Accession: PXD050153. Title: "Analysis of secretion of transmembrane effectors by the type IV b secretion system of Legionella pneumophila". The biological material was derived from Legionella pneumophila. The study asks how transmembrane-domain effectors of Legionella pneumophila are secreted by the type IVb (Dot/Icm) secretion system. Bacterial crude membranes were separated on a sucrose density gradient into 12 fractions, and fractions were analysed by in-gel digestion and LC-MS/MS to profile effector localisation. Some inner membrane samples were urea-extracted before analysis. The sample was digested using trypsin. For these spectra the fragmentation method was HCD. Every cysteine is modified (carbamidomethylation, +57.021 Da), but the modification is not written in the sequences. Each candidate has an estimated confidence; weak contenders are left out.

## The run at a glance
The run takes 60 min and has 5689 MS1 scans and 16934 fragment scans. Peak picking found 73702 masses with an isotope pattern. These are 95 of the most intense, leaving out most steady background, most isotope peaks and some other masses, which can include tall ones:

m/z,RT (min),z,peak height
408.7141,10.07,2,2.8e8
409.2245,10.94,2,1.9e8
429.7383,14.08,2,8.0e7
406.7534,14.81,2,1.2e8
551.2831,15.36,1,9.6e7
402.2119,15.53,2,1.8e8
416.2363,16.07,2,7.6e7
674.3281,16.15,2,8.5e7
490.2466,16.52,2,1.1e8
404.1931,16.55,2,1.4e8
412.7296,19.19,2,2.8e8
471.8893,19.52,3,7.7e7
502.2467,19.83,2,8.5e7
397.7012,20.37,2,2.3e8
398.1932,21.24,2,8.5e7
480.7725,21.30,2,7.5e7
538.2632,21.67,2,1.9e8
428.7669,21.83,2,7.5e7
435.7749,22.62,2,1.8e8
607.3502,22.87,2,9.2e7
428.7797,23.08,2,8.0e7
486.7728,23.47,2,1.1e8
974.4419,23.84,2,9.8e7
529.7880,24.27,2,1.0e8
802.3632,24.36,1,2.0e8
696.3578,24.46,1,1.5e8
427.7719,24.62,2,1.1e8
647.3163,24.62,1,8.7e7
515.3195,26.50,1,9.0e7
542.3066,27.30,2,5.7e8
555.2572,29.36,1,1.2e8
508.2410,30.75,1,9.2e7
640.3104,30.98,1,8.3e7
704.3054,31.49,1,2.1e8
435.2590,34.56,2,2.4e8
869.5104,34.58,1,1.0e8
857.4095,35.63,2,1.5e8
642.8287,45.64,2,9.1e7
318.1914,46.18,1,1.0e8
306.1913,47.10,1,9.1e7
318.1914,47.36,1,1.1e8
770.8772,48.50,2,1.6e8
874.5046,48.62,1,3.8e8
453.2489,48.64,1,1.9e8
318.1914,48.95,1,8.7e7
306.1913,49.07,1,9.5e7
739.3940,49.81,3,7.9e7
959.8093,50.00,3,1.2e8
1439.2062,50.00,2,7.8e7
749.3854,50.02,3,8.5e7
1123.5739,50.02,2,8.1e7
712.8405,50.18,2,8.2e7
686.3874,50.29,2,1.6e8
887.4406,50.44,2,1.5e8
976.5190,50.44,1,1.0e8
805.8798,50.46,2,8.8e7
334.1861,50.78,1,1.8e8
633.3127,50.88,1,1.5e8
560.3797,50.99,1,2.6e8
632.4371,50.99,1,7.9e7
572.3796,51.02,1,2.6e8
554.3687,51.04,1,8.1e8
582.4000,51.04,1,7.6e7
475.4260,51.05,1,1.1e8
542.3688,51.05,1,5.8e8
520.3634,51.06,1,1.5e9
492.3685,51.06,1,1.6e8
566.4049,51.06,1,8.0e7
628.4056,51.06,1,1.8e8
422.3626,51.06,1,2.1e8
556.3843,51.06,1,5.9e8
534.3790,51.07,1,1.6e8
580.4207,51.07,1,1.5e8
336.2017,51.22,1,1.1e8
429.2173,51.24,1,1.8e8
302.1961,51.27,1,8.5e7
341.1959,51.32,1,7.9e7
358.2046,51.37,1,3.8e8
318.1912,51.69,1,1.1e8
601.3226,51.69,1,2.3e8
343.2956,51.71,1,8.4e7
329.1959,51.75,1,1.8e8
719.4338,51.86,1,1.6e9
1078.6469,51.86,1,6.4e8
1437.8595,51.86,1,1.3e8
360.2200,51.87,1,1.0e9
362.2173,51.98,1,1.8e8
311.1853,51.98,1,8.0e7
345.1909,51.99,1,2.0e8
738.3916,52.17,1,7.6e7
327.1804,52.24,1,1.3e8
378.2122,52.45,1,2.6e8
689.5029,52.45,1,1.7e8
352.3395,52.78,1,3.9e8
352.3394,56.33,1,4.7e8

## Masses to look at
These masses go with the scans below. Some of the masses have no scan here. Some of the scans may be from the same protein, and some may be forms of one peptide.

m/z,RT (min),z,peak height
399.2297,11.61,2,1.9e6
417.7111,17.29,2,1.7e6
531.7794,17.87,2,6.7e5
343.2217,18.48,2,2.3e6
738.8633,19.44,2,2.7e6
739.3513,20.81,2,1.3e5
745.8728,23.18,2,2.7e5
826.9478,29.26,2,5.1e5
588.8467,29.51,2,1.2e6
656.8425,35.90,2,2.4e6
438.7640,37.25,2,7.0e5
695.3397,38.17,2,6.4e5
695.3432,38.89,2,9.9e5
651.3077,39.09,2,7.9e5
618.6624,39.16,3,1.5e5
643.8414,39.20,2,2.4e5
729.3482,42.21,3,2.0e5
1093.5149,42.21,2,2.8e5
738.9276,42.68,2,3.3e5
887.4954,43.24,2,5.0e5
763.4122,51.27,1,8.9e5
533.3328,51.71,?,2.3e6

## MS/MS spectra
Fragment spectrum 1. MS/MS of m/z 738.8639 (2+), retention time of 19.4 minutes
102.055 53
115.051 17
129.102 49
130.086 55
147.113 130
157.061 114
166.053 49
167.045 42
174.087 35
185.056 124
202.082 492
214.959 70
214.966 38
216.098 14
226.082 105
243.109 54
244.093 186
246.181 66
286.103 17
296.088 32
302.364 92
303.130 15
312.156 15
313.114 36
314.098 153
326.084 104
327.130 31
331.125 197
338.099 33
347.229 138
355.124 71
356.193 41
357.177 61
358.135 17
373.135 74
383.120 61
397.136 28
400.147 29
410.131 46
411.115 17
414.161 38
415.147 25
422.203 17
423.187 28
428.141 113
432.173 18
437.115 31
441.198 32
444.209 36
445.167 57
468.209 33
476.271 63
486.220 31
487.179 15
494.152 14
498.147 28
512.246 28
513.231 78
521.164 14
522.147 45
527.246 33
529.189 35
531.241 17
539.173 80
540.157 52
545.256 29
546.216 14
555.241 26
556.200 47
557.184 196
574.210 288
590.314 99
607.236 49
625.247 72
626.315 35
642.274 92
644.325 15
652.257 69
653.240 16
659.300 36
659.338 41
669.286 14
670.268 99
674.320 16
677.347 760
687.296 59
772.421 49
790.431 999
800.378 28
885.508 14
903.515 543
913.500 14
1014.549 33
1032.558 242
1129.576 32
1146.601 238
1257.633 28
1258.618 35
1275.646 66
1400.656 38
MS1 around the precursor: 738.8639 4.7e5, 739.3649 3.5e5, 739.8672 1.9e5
Plausible peptides:
1. SNENEIISNETVK	99%
Protein: Lon protease (lon, A0A128JGR0)
Fragment ions:
| m/z | ion |
|---|---|
| 790.43 | y7 |
| 677.35 | y6 |
| 903.52 | y8 |
| 202.08 | b2 |
| 574.21 | b5 |
| 1032.56 | y9 |
| 1146.60 | y10 |
| 331.13 | b3 |
| 557.18 | b5-NH3 |
| 244.09 | internal NE |
| 314.10 | b3-NH3 |
| 347.23 | y3 |
| 147.11 | y1 |
| 185.06 | b2-NH3 |
| 428.14 | b4-NH3 |
| 226.08 | internal NE-H2O |
| 590.31 | y5 |
| 670.27 | b6-NH3 |
| 373.14 | internal ENE |
| 355.12 | internal ENE-H2O |
| 246.18 | y2 |
| 1275.65 | y11 |
| 476.27 | y4 |
| 357.18 | internal NEI |
| 687.30 | b6 |
| 445.17 | b4 |
| 130.09 | y1-NH3 |
| 102.06 | immonium E |
| 772.42 | y7-H2O |
| 129.10 | y1-H2O |
| 556.20 | b5-H2O |
| 659.34 | y6-H2O |
| 444.21 | internal ISNE |
| 313.11 | b3-H2O |
| 659.30 | a6 |
| 1258.62 | y11-NH3 |
| 174.09 | a2 |
| 1014.55 | y9-H2O |
| 1129.58 | y10-NH3 |
| 486.22 | internal ENEI |
| 800.38 | b7 |
| 1257.63 | y11-H2O |
| 432.17 | internal SNET |
| 358.14 | internal NEN |
| 303.13 | a3 |
| 487.18 | internal NENE |
| 216.10 | internal NE-CO |
| 669.29 | b6-H2O |
| 546.22 | a5 |
| 885.51 | y8-H2O |

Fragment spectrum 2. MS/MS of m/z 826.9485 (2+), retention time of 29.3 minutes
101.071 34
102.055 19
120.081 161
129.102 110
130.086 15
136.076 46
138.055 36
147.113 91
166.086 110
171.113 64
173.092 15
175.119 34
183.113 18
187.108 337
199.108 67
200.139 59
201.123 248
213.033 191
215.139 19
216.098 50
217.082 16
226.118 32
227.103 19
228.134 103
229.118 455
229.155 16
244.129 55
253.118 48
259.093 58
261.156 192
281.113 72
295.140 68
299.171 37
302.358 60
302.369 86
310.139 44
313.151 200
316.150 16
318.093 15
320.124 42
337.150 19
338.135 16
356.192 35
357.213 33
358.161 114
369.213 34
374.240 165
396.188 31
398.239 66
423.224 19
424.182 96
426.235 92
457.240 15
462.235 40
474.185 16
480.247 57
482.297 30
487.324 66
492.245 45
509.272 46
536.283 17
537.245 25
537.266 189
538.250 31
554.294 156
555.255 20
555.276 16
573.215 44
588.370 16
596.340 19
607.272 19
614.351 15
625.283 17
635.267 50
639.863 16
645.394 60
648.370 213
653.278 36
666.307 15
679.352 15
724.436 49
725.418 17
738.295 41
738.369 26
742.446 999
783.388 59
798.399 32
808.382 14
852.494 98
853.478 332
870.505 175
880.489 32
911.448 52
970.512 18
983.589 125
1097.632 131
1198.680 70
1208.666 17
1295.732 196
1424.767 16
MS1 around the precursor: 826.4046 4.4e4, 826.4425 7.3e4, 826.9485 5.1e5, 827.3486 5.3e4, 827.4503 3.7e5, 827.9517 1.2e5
Plausible peptides:
1. VEEPTNIQPGTILNK	99%
Protein: Lon protease (lon, A0A128JGR0)
Fragment ions:
| m/z | ion |
|---|---|
| 742.45 | y7 |
| 229.12 | b2 |
| 853.48 | y8-NH3 |
| 201.12 | a2 |
| 648.37 | y12²⁺ |
| 313.15 | internal PTN |
| 1295.73 | y12 |
| 261.16 | y2 |
| 870.51 | y8 |
| 374.24 | y3 |
| 554.29 | internal PTNIQ |
| 1097.63 | y10 |
| 983.59 | y9 |
| 358.16 | b3 |
| 129.10 | y1-H2O |
| 228.13 | internal NI |
| 852.49 | y8-H2O |
| 426.24 | internal PTNI |
| 147.11 | y1 |
| 1198.68 | y11 |
| 295.14 | internal PTN-H2O |
| 199.11 | internal PT |
| 487.32 | y4 |
| 171.11 | internal PT-CO |
| 645.39 | y6 |
| 783.39 | b7 |
| 200.14 | internal NI-CO |
| 259.09 | internal EE |
| 244.13 | y2-NH3 |
| 911.45 | b8 |
| 216.10 | internal TN |
| 724.44 | y7-H2O |
| 653.28 | b6-NH3 |
| 356.19 | internal NIQ |
| 101.07 | immonium Q |
| 369.21 | internal PGTI |
| 357.21 | y3-NH3 |
| 226.12 | internal QP |
| 538.25 | b5-H2O |
| 482.30 | internal PGTIL |
| 596.34 | internal PGTILN |
| 227.10 | internal EP |
| 102.06 | immonium E |
| 215.14 | internal TI |
| 725.42 | y7-NH3 |
| 1424.77 | y13 |
| 588.37 | y5 |
| 457.24 | internal TNIQ |
| 130.09 | y1-NH3 |

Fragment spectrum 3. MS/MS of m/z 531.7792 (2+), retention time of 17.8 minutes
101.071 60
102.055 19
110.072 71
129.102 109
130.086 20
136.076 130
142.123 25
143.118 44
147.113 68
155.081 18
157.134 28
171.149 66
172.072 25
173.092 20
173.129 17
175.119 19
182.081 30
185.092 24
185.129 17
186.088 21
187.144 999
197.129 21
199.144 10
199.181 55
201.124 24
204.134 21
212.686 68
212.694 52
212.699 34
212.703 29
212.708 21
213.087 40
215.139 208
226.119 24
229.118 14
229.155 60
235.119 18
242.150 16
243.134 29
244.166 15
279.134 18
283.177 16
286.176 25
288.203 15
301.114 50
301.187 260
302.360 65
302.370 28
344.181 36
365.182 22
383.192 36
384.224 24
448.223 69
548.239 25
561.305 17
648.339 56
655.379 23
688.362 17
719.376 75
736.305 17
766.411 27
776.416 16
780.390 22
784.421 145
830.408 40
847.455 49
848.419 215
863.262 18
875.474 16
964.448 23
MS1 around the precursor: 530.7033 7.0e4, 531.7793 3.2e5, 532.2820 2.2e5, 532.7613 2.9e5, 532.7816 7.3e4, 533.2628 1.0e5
Plausible peptides:
1. TIEASIM(+15.99)PGK	99%
Protein: Lon protease (lon, A0A128JGR0)
Fragment ions:
| m/z | ion |
|---|---|
| 187.14 | a2 |
| 301.19 | y3 |
| 848.42 | y8 |
| 215.14 | b2 |
| 784.42 | y8-CH4SO |
| 129.10 | y1-H2O |
| 719.38 | y7 |
| 448.22 | y4 |
| 147.11 | y1 |
| 648.34 | y6 |
| 830.41 | y8-H2O |
| 344.18 | b3 |
| 243.13 | internal IE |
| 384.22 | y4-CH4SO |
| 201.12 | internal SI |
| 655.38 | y7-CH4SO |
| 204.13 | y2 |
| 197.13 | b2-H2O |
| 130.09 | y1-NH3 |
| 102.06 | immonium E |
| 155.08 | internal PG |
| 561.31 | y5 |
| 173.13 | internal SI-CO |
| 283.18 | y3-H2O |

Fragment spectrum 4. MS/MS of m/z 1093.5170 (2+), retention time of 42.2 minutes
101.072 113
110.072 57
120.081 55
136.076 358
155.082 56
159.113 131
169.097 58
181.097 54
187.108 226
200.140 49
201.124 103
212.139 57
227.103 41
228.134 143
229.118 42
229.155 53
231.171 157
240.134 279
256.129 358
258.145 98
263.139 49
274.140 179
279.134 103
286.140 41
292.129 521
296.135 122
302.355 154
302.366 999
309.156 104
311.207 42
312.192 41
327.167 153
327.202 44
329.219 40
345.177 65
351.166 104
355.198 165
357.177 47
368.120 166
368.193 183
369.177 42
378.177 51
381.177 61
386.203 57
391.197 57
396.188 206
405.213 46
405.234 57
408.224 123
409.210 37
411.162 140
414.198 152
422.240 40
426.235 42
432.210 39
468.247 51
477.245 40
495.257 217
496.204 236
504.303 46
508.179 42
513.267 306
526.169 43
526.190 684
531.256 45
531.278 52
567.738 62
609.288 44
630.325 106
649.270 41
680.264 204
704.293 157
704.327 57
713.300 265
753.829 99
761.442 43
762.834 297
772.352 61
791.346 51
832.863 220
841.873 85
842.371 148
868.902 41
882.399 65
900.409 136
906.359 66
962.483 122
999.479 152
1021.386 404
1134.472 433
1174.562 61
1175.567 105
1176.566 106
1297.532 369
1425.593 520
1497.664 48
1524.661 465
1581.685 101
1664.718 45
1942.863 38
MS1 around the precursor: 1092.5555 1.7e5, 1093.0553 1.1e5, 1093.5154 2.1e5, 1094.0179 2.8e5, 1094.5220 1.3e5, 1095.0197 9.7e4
Plausible peptides:
1. SAHDDPGPEDIYQVGTVSSVL	99%
Protein: Lon protease (lon, A0A128JGR0)
Fragment ions:
| m/z | ion |
|---|---|
| 526.19 | b5 |
| 292.13 | internal YQ |
| 1425.59 | b13 |
| 1524.66 | b14 |
| 1134.47 | b11 |
| 1021.39 | b10 |
| 1297.53 | b12 |
| 136.08 | immonium Y |
| 256.13 | internal VSS-H2O |
| 762.83 | b14²⁺ |
| 240.13 | internal VGT-H2O |
| 713.30 | b13²⁺ |
| 496.20 | internal PGPED |
| 187.11 | internal VS |
| 832.86 | b16-H2O²⁺ |
| 680.26 | b7 |
| 274.14 | internal VSS |
| 368.12 | internal HDD |
| 704.29 | b13-H2O²⁺ |
| 231.17 | y2 |
| 842.37 | b16²⁺ iso1 |
| 228.13 | internal QV |
| 411.16 | b4 |
| 159.11 | internal VS-CO |
| 296.14 | b3 |
| 101.07 | immonium Q |
| 201.12 | internal TV |
| 1581.69 | b15 |
| 753.83 | b14-H2O²⁺ |
| 258.15 | internal VGT |
| 841.87 | b16²⁺ |
| 906.36 | b9 |
| 882.40 | b17-H2O²⁺ |
| 345.18 | internal GTVS |
| 567.74 | b11²⁺ |
| 381.18 | internal PGPE |
| 169.10 | internal VS-H2O |
| 110.07 | immonium H |
| 391.20 | internal YQV |
| 405.23 | y4 |
| 386.20 | internal QVGT |
| 155.08 | internal PG |
| 791.35 | b15²⁺ |
| 200.14 | internal QV-CO |
| 405.21 | internal IYQ |
| 504.30 | y5 |
| 1664.72 | b16-H2O |
| 609.29 | internal PGPEDI |
| 761.44 | y8 |
| 508.18 | b5-H2O |
| 229.12 | internal DI |
| 649.27 | b12²⁺ |
| 227.10 | internal PE |

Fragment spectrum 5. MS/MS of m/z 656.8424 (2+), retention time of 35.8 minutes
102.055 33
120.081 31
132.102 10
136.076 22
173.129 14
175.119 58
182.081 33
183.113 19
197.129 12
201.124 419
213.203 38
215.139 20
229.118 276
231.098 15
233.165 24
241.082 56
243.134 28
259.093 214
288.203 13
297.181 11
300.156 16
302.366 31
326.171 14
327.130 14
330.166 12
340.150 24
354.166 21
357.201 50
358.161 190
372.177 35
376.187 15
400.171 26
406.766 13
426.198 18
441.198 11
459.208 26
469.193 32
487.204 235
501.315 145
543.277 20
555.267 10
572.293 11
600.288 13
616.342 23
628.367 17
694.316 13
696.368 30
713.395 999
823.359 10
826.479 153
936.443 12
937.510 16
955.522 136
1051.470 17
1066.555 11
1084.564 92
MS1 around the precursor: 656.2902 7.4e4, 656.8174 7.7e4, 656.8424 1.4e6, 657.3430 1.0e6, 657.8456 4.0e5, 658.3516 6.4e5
Plausible peptides:
1. DLEEIPDNVLR	99%
Protein: Lon protease (lon, A0A128JGR0)
Fragment ions:
| m/z | ion |
|---|---|
| 713.40 | y6 |
| 201.12 | a2 |
| 229.12 | b2 |
| 487.20 | b4 |
| 259.09 | internal EE |
| 358.16 | b3 |
| 826.48 | y7 |
| 501.32 | y4 |
| 955.52 | y8 |
| 1084.56 | y9 |
| 175.12 | y1 |
| 241.08 | internal EE-H2O |
| 357.20 | y6²⁺ |
| 372.18 | internal LEE |
| 102.06 | immonium E |
| 469.19 | b4-H2O |
| 696.37 | y6-NH3 |
| 243.13 | internal LE |
| 459.21 | a4 |
| 340.15 | b3-H2O |
| 616.34 | y5 |
| 354.17 | internal LEE-H2O |
| 215.14 | internal LE-CO |
| 426.20 | internal PDNV |
| 937.51 | y8-H2O |
| 231.10 | internal EE-CO |
| 327.13 | internal PDN |
| 326.17 | internal IPD |
| 600.29 | b5 |
| 288.20 | y2 |
| 330.17 | a3 |
| 572.29 | a5 |
| 1066.56 | y9-H2O |

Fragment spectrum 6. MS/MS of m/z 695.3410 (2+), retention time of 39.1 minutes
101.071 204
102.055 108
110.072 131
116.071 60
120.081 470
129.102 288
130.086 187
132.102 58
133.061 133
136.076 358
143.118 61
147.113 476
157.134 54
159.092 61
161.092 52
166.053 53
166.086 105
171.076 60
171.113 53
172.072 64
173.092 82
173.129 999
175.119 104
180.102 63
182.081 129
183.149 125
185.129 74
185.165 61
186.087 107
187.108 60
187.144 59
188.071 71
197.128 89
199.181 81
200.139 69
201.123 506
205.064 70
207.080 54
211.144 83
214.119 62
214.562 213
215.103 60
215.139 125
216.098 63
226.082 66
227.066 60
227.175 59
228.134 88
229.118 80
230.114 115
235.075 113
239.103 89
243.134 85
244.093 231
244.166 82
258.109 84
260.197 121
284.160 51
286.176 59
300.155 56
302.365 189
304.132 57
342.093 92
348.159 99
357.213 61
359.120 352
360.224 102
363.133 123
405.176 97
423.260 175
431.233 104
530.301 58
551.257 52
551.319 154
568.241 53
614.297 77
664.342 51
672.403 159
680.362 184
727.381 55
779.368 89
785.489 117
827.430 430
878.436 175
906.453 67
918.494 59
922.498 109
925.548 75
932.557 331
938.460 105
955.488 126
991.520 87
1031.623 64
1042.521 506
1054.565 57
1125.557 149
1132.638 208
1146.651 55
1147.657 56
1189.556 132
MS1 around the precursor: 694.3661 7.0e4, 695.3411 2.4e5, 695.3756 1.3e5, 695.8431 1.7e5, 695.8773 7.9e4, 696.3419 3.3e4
Plausible peptides:
1. SLM(+15.99)SQFEQYIK	99%
Protein: Lon protease (lon, A0A128JGR0)
Fragment ions:
| m/z | ion |
|---|---|
| 173.13 | a2 |
| 201.12 | b2 |
| 1042.52 | y8 |
| 147.11 | y1 |
| 120.08 | immonium F |
| 827.43 | y6 |
| 136.08 | immonium Y |
| 129.10 | y1-H2O |
| 101.07 | immonium Q |
| 130.09 | y1-NH3 |
| 680.36 | y5 |
| 423.26 | y3 |
| 551.32 | y4 |
| 1125.56 | y9-CH4SO |
| 1189.56 | y9 |
| 955.49 | y7 |
| 363.13 | internal M(+15.99)SQ |
| 260.20 | y2 |
| 102.06 | immonium E |
| 938.46 | y7-NH3 |
| 348.16 | b3 |
| 405.18 | internal QFE |
| 568.24 | internal FEQY |
| 284.16 | b3-CH4SO |

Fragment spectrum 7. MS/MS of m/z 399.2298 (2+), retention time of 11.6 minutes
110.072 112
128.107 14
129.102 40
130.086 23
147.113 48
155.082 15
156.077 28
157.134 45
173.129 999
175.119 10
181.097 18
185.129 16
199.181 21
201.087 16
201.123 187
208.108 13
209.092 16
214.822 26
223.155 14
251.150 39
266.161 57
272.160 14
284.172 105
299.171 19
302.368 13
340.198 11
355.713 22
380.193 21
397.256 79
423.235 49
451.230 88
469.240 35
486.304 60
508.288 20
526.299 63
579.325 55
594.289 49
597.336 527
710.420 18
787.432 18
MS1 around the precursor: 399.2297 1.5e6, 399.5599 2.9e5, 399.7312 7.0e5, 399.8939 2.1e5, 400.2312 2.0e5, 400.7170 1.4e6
Plausible peptides:
1. SLAELHK	99%
Protein: Lon protease (lon, A0A128JGR0)
Fragment ions:
| m/z | ion |
|---|---|
| 173.13 | a2 |
| 597.34 | y5 |
| 201.12 | b2 |
| 110.07 | immonium H |
| 284.17 | y2 |
| 451.23 | internal AELH |
| 397.26 | y3 |
| 526.30 | y4 |
| 266.16 | y2-H2O |
| 579.33 | y5-H2O |
| 147.11 | y1 |
| 157.13 | internal LA-CO |
| 129.10 | y1-H2O |
| 251.15 | internal LH |
| 130.09 | y1-NH3 |
| 355.71 | y6²⁺ |
| 380.19 | internal ELH |
| 508.29 | y4-H2O |
| 299.17 | y5²⁺ |
| 710.42 | y6 |
| 201.09 | internal AE |
| 185.13 | internal LA |
| 272.16 | b3 |
| 223.16 | internal LH-CO |

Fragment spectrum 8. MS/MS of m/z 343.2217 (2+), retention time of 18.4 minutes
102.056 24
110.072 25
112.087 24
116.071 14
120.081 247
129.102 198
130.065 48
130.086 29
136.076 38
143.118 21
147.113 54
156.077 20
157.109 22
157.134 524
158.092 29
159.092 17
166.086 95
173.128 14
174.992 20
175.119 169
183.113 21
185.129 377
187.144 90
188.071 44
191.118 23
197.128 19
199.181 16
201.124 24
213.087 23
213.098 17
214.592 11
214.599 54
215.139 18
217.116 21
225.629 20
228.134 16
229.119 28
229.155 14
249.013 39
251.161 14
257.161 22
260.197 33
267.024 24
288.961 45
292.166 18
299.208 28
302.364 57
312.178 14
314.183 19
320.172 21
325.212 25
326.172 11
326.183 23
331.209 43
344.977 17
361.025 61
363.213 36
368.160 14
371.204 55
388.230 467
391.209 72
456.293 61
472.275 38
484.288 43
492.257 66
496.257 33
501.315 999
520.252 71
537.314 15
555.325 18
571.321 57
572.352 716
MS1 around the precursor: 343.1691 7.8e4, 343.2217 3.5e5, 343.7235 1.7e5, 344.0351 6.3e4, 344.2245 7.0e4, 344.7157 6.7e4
Plausible peptides:
1. IALGGVR	90%
Protein: Lon protease (lon, A0A128JGR0)
Fragment ions:
| m/z | ion |
|---|---|
| 501.32 | y5 |
| 572.35 | y6 |
| 157.13 | a2 |
| 388.23 | y4 |
| 185.13 | b2 |
| 175.12 | y1 |
| 371.20 | y4-NH3 |
| 484.29 | y5-NH3 |
| 331.21 | y3 |
| 158.09 | y1-NH3 |
| 112.09 | immonium R-NH3 |
| 157.11 | y1-H2O |
| 257.16 | y2-NH3 |
| 314.18 | y3-NH3 |
| 555.33 | y6-NH3 |
| 228.13 | internal LGG |
| 251.16 | y5²⁺ |

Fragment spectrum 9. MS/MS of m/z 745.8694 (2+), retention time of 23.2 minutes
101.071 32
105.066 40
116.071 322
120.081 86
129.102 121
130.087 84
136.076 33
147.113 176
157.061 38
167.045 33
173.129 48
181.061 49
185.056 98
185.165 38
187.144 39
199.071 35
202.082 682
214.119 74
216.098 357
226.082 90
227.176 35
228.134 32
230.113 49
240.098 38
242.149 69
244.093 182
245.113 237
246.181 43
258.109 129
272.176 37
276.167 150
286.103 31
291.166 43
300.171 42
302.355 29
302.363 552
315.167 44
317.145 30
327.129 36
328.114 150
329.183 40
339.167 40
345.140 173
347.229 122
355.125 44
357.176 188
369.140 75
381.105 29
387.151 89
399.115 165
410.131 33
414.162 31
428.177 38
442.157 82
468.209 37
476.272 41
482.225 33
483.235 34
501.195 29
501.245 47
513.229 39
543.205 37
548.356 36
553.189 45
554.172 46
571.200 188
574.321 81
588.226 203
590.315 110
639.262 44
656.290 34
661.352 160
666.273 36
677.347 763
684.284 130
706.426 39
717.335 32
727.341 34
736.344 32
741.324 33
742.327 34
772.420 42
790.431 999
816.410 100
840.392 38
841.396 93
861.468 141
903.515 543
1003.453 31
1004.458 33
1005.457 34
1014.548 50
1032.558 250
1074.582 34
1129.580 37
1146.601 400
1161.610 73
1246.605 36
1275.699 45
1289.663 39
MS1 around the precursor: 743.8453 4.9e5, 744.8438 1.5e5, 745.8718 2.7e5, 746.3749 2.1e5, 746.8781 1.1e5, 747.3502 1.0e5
Compared with scan 1, the neutral mass is about 14.01 Da heavier. Shared peaks include scan 1's y3, y4, y5, y6, y7, y8, y9 and y10. Moved by the same mass: that scan's b3 to 345.14, b5 to 588.23, y11 to 1289.66.
Plausible peptides:
1. SNE(+14.02)NEIISNETVK	90%
Protein: Lon protease (lon, A0A128JGR0)
Fragment ions:
| m/z | ion |
|---|---|
| 790.43 | y7 |
| 677.35 | y6 |
| 202.08 | b2 |
| 903.52 | y8 |
| 1146.60 | y10 |
| 216.10 | internal NE-CO |
| 1032.56 | y9 |
| 588.23 | b5 |
| 571.20 | b5-NH3 |
| 357.18 | internal NEI |
| 244.09 | internal NE |
| 147.11 | y1 |
| 345.14 | b3 |
| 328.11 | b3-NH3 |
| 684.28 | b6-NH3 |
| 258.11 | internal NE(+14.02) |
| 347.23 | y3 |
| 129.10 | y1-H2O |
| 590.32 | y5 |
| 185.06 | b2-NH3 |
| 226.08 | internal NE-H2O |
| 387.15 | internal E(+14.02)NE |
| 130.09 | y1-NH3 |
| 442.16 | b4-NH3 |
| 369.14 | internal E(+14.02)NE-H2O |
| 1014.55 | y9-H2O |
| 230.11 | internal NE(+14.02)-CO |
| 315.17 | internal ISN |
| 246.18 | y2 |
| 772.42 | y7-H2O |
| 476.27 | y4 |
| 339.17 | internal NEI-H2O |
| 1289.66 | y11 |
| 240.10 | internal NE(+14.02)-H2O |
| 1129.58 | y10-NH3 |
| 327.13 | b3-H2O |
| 227.18 | internal II |
| 317.15 | a3 |
| 501.20 | internal NE(+14.02)NE |

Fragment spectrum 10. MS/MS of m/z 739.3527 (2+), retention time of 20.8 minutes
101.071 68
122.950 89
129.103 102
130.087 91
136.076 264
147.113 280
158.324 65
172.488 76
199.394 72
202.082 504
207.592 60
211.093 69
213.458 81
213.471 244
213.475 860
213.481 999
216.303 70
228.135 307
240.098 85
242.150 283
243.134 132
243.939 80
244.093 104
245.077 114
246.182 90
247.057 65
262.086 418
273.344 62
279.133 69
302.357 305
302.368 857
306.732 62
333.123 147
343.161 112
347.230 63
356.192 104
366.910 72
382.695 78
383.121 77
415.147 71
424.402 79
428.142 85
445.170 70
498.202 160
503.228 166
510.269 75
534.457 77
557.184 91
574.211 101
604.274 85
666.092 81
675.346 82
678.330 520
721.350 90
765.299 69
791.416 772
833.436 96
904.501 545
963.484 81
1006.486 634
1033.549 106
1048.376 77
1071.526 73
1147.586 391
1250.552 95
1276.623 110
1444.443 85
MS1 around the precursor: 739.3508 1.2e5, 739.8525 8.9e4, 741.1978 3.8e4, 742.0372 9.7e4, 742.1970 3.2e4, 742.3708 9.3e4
Compared with scan 1, the neutral mass is about 0.98 Da heavier. Shared peaks include that scan's b2, b4, b5, y1, y2 and y3. Moved by the same mass: that scan's y6 to 678.33, y7 to 791.42, y8 to 904.50, y9 to 1033.55, y10 to 1147.59.
Plausible peptides:
1. SNENEIISN(+0.98)ETVK	95%
Protein: Lon protease (lon, A0A128JGR0)
Fragment ions:
| m/z | ion |
|---|---|
| 791.42 | y7 |
| 904.50 | y8 |
| 678.33 | y6 |
| 202.08 | b2 |
| 1147.59 | y10 |
| 147.11 | y1 |
| 1276.62 | y11 |
| 1033.55 | y9 |
| 129.10 | y1-H2O |
| 574.21 | b5 |
| 557.18 | b5-NH3 |
| 130.09 | y1-NH3 |
| 246.18 | y2 |
| 428.14 | b4-NH3 |
| 445.17 | b4 |
| 347.23 | y3 |

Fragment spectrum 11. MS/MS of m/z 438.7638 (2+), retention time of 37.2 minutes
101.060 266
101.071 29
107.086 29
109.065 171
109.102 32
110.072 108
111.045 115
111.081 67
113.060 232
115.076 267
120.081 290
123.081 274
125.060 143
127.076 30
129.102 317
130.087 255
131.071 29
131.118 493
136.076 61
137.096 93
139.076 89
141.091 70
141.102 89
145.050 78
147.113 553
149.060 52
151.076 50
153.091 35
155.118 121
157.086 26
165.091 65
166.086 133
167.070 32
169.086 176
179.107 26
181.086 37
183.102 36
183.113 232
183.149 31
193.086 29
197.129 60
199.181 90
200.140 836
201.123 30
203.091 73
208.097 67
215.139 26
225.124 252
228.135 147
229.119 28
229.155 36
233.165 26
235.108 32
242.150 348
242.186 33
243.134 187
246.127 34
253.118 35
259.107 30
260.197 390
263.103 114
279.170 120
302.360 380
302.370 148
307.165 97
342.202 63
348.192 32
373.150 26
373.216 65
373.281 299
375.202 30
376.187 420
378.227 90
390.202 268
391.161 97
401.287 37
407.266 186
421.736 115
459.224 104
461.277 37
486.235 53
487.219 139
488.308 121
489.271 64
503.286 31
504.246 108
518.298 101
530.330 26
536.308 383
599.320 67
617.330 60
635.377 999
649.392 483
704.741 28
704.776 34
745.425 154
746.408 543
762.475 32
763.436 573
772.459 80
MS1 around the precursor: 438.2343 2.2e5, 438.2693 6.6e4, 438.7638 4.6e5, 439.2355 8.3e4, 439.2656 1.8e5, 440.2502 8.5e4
Plausible peptides:
1. IQFDLLK	95%
Protein: Lon protease (lon, A0A128JGR0)
Fragment ions:
| m/z | ion |
|---|---|
| 635.38 | y5 |
| 763.44 | y6 |
| 147.11 | y1 |
| 746.41 | y6-NH3 |
| 376.19 | internal FDL |
| 260.20 | y2 |
| 242.15 | b2 |
| 129.10 | y1-H2O |
| 373.28 | y3 |
| 120.08 | immonium F |
| 130.09 | y1-NH3 |
| 225.12 | b2-NH3 |
| 745.43 | y6-H2O |
| 487.22 | b4-NH3 |
| 488.31 | y4 |
| 504.25 | b4 |
| 391.16 | internal QFD |
| 599.32 | b5-H2O |
| 373.22 | y6-H2O²⁺ |
| 489.27 | internal FDLL |
| 342.20 | internal DLL |
| 617.33 | b5 |
| 486.24 | b4-H2O |
| 242.19 | y2-H2O |
| 101.07 | immonium Q |

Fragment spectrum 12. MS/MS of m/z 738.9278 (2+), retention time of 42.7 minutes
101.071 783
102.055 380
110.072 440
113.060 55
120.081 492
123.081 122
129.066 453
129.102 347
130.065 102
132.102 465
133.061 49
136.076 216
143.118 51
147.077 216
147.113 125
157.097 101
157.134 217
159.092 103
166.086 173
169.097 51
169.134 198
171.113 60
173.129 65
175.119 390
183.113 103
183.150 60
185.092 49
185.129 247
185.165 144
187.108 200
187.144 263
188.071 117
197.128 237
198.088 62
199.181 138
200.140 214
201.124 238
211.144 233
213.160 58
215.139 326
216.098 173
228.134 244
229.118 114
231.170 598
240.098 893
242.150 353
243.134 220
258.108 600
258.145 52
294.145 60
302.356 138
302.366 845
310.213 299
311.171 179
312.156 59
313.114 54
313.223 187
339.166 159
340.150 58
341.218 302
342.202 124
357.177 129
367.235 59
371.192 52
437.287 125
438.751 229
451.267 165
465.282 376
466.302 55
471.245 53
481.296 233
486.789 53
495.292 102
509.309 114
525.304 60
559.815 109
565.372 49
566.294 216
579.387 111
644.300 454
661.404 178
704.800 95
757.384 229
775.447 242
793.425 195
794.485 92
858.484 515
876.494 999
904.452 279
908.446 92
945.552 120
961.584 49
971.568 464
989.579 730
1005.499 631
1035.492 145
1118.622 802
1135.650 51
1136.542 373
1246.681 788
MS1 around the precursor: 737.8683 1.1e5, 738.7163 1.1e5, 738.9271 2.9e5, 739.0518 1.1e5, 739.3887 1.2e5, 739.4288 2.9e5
Plausible peptides:
1. LTIHPVNTIEQVL	99%
Protein: Lon protease (lon, A0A128JGR0)
Fragment ions:
| m/z | ion |
|---|---|
| 876.49 | b8 |
| 1118.62 | b10 |
| 1246.68 | b11 |
| 101.07 | immonium Q |
| 989.58 | b9 |
| 231.17 | y2 |
| 858.48 | b8-H2O |
| 132.10 | y1 |
| 971.57 | b9-H2O |
| 110.07 | immonium H |
| 102.06 | immonium E |
| 465.28 | b4 |
| 215.14 | b2 |
| 341.22 | y3-H2O |
| 310.21 | b3-H2O |
| 187.14 | a2 |
| 775.45 | b7 |
| 197.13 | b2-H2O |
| 438.75 | b8²⁺ |
| 311.17 | internal PVN |
| 661.40 | b6 |
| 339.17 | internal EQV-H2O |
| 357.18 | internal EQV |
| 437.29 | a4 |
| 342.20 | y3-NH3 |
| 559.82 | b10²⁺ |
| 495.29 | b9²⁺ |
| 525.30 | internal PVNTI |
| 213.16 | y2-H2O |
| 471.25 | y4-NH3 |
| 371.19 | internal IEQ |
| 961.58 | a9 |

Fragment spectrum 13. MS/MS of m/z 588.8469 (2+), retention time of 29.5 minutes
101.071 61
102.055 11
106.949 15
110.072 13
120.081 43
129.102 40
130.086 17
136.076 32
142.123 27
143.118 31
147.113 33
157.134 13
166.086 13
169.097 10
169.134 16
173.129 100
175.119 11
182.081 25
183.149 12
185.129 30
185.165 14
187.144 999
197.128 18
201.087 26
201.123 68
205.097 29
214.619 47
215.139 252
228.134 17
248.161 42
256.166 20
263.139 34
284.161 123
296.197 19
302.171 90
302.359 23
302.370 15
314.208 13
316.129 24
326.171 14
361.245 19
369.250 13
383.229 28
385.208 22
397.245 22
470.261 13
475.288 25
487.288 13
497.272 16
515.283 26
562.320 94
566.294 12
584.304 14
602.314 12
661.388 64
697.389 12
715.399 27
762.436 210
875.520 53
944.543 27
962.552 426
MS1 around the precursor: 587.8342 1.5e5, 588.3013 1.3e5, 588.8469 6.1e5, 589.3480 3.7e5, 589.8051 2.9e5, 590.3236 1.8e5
Plausible peptides:
1. TISITVSNITK	99%
Protein: Lon protease (lon, A0A128JGR0)
Fragment ions:
| m/z | ion |
|---|---|
| 187.14 | a2 |
| 962.55 | y9 |
| 215.14 | b2 |
| 762.44 | y7 |
| 284.16 | b3-H2O |
| 173.13 | internal IS-CO |
| 562.32 | y5 |
| 302.17 | b3 |
| 201.12 | internal IS |
| 661.39 | y6 |
| 875.52 | y8 |
| 248.16 | y2 |
| 129.10 | y1-H2O |
| 147.11 | y1 |
| 944.54 | y9-H2O |
| 475.29 | y4 |
| 397.25 | b4-H2O |
| 361.25 | y3 |
| 296.20 | internal ISI-H2O |
| 197.13 | b2-H2O |
| 130.09 | y1-NH3 |
| 228.13 | internal NI |
| 314.21 | internal ISI |

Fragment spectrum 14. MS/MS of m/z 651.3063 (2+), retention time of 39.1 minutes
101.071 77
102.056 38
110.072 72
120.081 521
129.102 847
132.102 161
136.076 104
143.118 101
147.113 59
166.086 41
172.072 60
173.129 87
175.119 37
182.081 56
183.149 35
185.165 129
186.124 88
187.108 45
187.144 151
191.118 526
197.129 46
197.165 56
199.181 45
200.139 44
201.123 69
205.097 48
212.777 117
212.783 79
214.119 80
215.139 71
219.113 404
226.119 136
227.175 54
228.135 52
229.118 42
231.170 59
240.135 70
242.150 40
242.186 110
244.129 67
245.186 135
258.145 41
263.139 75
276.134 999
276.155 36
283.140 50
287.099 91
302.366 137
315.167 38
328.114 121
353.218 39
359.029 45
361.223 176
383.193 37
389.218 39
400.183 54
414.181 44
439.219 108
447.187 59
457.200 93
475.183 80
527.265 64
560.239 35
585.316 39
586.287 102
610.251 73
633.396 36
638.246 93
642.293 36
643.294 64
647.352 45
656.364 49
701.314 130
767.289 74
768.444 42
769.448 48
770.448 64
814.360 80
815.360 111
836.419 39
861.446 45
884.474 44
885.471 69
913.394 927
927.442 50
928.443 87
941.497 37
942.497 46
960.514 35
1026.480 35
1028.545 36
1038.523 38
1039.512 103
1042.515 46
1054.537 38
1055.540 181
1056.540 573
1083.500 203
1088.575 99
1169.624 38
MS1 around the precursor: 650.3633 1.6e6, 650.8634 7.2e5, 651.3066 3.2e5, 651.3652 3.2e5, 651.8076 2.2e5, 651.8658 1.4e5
Plausible peptides:
1. AFGLPDDFYEK	99%
Protein: Lon protease (lon, A0A128JGR0)
Fragment ions:
| m/z | ion |
|---|---|
| 276.13 | b3 |
| 913.39 | y7 |
| 129.10 | y1-H2O |
| 191.12 | a2 |
| 120.08 | immonium F |
| 219.11 | b2 |
| 1083.50 | y9 |
| 361.22 | a4 |
| 701.31 | y5 |
| 328.11 | internal PDD |
| 439.22 | y3 |
| 136.08 | immonium Y |
| 586.29 | y4 |
| 457.20 | y7²⁺ |
| 638.25 | internal PDDFY |
| 475.18 | internal PDDF |
| 767.29 | internal PDDFYE |
| 147.11 | y1 |
| 258.15 | y2-H2O |
| 389.22 | b4 |
| 102.06 | immonium E |
| 383.19 | internal GLPD |
| 276.16 | y2 |
| 1026.48 | y8 |

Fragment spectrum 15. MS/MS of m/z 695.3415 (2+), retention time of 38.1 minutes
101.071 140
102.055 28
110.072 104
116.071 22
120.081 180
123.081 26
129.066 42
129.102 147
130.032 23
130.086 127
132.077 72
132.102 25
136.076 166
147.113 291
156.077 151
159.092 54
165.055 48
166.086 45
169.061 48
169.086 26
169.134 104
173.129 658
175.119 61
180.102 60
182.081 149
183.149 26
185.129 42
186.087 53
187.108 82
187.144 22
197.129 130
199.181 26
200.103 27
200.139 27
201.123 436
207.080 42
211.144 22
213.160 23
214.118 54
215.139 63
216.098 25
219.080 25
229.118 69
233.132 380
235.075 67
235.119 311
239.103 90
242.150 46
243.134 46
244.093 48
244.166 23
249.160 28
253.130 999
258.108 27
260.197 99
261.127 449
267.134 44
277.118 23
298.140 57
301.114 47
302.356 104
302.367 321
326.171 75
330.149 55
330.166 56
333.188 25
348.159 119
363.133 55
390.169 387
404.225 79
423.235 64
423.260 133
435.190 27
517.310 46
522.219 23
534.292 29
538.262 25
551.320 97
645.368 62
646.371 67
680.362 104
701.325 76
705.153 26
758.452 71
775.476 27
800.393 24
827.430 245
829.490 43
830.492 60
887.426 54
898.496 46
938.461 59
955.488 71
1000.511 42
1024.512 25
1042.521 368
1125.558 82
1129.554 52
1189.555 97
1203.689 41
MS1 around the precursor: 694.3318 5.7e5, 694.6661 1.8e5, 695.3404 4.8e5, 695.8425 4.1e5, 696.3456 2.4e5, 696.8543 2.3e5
The same precursor as scan 6. Shared peaks include that scan's y2, y3, y4, y5, y6, y7, y8 and y9.
Plausible peptides:
1. SLM(+15.99)SQFEQYIK	99%
Protein: Lon protease (lon, A0A128JGR0)
Fragment ions:
| m/z | ion |
|---|---|
| 173.13 | a2 |
| 201.12 | b2 |
| 1042.52 | y8 |
| 147.11 | y1 |
| 827.43 | y6 |
| 120.08 | immonium F |
| 136.08 | immonium Y |
| 129.10 | y1-H2O |
| 101.07 | immonium Q |
| 423.26 | y3 |
| 130.09 | y1-NH3 |
| 348.16 | b3 |
| 680.36 | y5 |
| 260.20 | y2 |
| 551.32 | y4 |
| 1189.56 | y9 |
| 1125.56 | y9-CH4SO |
| 955.49 | y7 |
| 938.46 | y7-NH3 |
| 330.15 | b3-H2O |
| 363.13 | internal M(+15.99)SQ |
| 534.29 | y4-NH3 |
| 102.06 | immonium E |
| 435.19 | b4 |
| 1024.51 | y8-H2O |

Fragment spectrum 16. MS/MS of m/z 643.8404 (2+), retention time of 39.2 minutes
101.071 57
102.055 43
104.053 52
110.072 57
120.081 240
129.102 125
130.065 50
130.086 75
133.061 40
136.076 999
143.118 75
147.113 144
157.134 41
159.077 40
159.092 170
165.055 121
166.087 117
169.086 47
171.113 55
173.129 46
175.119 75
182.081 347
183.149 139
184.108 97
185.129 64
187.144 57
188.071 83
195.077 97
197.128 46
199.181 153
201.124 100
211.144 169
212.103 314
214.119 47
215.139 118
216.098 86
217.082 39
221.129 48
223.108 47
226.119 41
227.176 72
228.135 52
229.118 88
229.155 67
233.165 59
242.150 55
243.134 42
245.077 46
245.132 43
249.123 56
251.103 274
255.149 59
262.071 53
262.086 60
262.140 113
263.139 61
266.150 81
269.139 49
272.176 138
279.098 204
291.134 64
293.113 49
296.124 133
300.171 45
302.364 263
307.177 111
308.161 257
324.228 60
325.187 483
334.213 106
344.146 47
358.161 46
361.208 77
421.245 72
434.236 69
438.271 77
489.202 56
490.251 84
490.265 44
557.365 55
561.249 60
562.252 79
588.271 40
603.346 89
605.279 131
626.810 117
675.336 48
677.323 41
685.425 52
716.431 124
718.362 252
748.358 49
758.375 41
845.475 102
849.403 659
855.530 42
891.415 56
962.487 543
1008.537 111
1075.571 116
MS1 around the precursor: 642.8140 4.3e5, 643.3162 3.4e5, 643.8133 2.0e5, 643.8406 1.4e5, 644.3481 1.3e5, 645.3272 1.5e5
Plausible peptides:
1. NPLIMLDEVDK	99%
Protein: Lon protease (lon, A0A128JGR0)
Fragment ions:
| m/z | ion |
|---|---|
| 849.40 | y7 |
| 962.49 | y8 |
| 325.19 | b3 |
| 212.10 | b2 |
| 308.16 | b3-NH3 |
| 718.36 | y6 |
| 147.11 | y1 |
| 605.28 | y5 |
| 129.10 | y1-H2O |
| 1075.57 | y9 |
| 262.14 | y2 |
| 307.18 | b3-H2O |
| 195.08 | b2-NH3 |
| 184.11 | a2 |
| 490.25 | y4 |
| 361.21 | y3 |
| 438.27 | b4 |
| 130.09 | y1-NH3 |
| 421.25 | b4-NH3 |
| 324.23 | internal PLI |
| 489.20 | internal MLDE |
| 104.05 | immonium M |
| 344.15 | internal DEV |
| 358.16 | internal LDE |
| 102.06 | immonium E |
Probable second peptide in the scan: DYYELLEVSR/2 at m/z 643.82, with y1 175.12, b2 279.10, y4 490.27, y5 603.35, y6 716.43, y7 845.48, y8 1008.54

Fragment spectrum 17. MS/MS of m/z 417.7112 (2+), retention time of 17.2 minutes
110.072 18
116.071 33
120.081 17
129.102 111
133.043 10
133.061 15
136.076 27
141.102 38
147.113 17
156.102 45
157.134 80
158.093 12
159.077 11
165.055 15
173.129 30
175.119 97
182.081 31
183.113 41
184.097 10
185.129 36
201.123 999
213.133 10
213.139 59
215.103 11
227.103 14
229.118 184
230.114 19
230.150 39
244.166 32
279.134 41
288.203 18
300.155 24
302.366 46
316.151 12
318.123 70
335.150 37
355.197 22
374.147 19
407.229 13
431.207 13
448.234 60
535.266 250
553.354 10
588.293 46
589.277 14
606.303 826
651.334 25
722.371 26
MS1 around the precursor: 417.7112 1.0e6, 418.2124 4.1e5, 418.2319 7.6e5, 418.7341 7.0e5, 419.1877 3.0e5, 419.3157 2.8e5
Plausible peptides:
1. DIASICR	98%
Protein: Lon protease (lon, A0A128JGR0)
Fragment ions:
| m/z | ion |
|---|---|
| 201.12 | a2 |
| 606.30 | y5 |
| 535.27 | y4 |
| 229.12 | b2 |
| 175.12 | y1 |
| 157.13 | internal IA-CO |
| 318.12 | y2-NH3 |
| 448.23 | y3 |
| 588.29 | y5-H2O |
| 335.15 | y2 |
| 185.13 | internal IA |
| 300.16 | b3 |
| 589.28 | y5-NH3 |
| 431.21 | y3-NH3 |
| 158.09 | y1-NH3 |
| 159.08 | internal AS |
| 133.04 | immonium C(cam) |

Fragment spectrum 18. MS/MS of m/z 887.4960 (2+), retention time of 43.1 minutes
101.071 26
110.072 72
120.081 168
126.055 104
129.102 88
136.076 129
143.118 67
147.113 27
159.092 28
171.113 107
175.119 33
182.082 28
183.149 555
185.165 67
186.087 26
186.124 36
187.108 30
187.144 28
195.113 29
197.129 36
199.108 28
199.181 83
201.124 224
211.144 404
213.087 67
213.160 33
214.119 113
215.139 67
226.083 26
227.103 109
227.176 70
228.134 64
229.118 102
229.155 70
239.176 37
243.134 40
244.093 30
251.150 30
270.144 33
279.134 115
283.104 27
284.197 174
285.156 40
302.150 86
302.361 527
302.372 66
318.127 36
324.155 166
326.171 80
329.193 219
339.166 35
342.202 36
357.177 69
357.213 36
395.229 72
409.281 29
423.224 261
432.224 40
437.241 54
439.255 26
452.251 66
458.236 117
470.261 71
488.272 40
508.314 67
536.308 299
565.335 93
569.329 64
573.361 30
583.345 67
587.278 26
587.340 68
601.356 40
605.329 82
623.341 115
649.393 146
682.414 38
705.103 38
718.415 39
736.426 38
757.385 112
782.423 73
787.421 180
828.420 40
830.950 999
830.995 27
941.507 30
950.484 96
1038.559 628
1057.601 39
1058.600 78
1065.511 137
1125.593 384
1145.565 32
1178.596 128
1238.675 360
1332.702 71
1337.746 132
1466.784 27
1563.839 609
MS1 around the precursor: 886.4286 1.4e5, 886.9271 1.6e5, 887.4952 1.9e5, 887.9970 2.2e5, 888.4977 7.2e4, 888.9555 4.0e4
Plausible peptides:
1. IPPEVLSPLAGIEEPGR	99%
Protein: Lon protease (lon, A0A128JGR0)
Fragment ions:
| m/z | ion |
|---|---|
| 830.95 | y16²⁺ |
| 1038.56 | y10 |
| 1563.84 | y15 |
| 183.15 | a2 |
| 211.14 | b2 |
| 1125.59 | y11 |
| 1238.68 | y12 |
| 536.31 | b5 |
| 423.22 | internal PPEV |
| 201.12 | internal LS |
| 329.19 | y3 |
| 324.16 | internal PPE |
| 649.39 | b6 |
| 1337.75 | y13 |
| 458.24 | y4 |
| 623.34 | internal PPEVLS |
| 757.39 | y7 |
| 227.10 | internal PE |
| 171.11 | internal GI |
| 229.12 | internal EV |
| 326.17 | internal PEV |
| 782.42 | y15²⁺ |
| 143.12 | internal GI-CO |
| 185.17 | internal VL-CO |
| 508.31 | a5 |
| 215.14 | internal IE-CO |
| 437.24 | b4 |
| 828.42 | y8 |
| 243.13 | internal IE |
| 718.42 | b7-H2O |
| 736.43 | b7 |
| 342.20 | internal EVL |
| 175.12 | y1 |
| 213.16 | internal VL |
| 941.51 | y9 |
| 195.11 | internal PP |
| 199.11 | internal PE-CO |
| 1466.78 | y14 |
| 439.26 | internal PEVL |
| 587.28 | y5 |

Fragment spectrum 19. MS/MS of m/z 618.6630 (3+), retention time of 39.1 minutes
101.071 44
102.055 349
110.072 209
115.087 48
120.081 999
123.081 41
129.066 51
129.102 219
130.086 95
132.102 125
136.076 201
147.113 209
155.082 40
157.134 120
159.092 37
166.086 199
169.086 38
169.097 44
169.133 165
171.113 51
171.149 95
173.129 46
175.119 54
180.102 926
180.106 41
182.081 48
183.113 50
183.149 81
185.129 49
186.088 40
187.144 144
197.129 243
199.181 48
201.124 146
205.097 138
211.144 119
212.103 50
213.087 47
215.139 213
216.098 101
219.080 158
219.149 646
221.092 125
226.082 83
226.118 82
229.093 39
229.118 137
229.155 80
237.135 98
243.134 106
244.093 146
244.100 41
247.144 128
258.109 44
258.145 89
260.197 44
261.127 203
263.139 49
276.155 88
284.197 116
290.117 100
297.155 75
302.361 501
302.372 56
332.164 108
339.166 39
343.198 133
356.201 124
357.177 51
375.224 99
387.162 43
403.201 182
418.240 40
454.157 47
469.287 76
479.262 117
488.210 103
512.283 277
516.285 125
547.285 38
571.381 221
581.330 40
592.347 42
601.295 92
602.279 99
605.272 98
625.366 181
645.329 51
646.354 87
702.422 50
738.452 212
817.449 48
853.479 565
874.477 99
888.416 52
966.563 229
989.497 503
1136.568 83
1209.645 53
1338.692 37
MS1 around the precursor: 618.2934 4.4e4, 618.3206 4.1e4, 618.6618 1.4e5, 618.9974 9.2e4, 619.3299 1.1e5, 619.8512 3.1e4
Plausible peptides:
1. LM(+15.99)AAIENEIDLLHVEK	99%
Protein: Lon protease (lon, A0A128JGR0)
Fragment ions:
| m/z | ion |
|---|---|
| 853.48 | y7 |
| 102.06 | immonium E |
| 512.28 | y4 |
| 197.13 | b2-CH4SO |
| 966.56 | y8 |
| 129.10 | y1-H2O |
| 738.45 | y6 |
| 110.07 | immonium H |
| 147.11 | y1 |
| 261.13 | b2 |
| 403.20 | b4 |
| 625.37 | y5 |
| 516.29 | b5 |
| 479.26 | internal DLLH |
| 332.16 | b3 |
| 290.12 | internal M(+15.99)AA |
| 375.22 | y3 |
| 130.09 | y1-NH3 |
| 258.15 | y2-H2O |
| 276.16 | y2 |
| 1209.65 | y10 |
| 888.42 | b8 |
| 645.33 | b6 |
| 357.18 | internal IEN |
| 581.33 | b6-CH4SO |
| 418.24 | y7-H2O²⁺ |
| 339.17 | internal IEN-H2O |
| 1338.69 | y11 |

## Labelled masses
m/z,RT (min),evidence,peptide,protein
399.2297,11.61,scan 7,SLAELHK,lon
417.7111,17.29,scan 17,DIASICR,lon
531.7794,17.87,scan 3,TIEASIM(+15.99)PGK,lon
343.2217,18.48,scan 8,IALGGVR,lon
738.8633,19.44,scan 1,SNENEIISNETVK,lon
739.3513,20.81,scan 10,SNENEIISN(+0.98)ETVK,lon
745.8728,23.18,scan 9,SNE(+14.02)NEIISNETVK,lon
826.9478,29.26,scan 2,VEEPTNIQPGTILNK,lon
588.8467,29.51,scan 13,TISITVSNITK,lon
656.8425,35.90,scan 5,DLEEIPDNVLR,lon
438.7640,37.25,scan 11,IQFDLLK,lon
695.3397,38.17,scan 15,SLM(+15.99)SQFEQYIK,lon
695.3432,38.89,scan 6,SLM(+15.99)SQFEQYIK,lon
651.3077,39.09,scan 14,AFGLPDDFYEK,lon
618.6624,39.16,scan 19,LM(+15.99)AAIENEIDLLHVEK,lon
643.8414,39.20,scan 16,NPLIMLDEVDK,lon
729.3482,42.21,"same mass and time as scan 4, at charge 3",SAHDDPGPEDIYQVGTVSSVL,lon
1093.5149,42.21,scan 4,SAHDDPGPEDIYQVGTVSSVL,lon
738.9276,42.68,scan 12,LTIHPVNTIEQVL,lon
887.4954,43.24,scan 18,IPPEVLSPLAGIEEPGR,lon
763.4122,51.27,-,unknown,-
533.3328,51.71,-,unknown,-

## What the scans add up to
- Scans 1, 2, 3, 4, 5, 6, 7, 8, 9, 10, 11, 12, 13, 14, 15, 16, 17, 18 and 19: 16 peptides of Lon protease (lon, A0A128JGR0). These scans cover residues 2-14, 65-85, 142-152, 157-173, 205-220, 280-286, 318-324, 389-395, 426-436, 556-562, 579-589, 624-633, 663-673, 755-765, 767-779 and 789-803 of its 816 residues.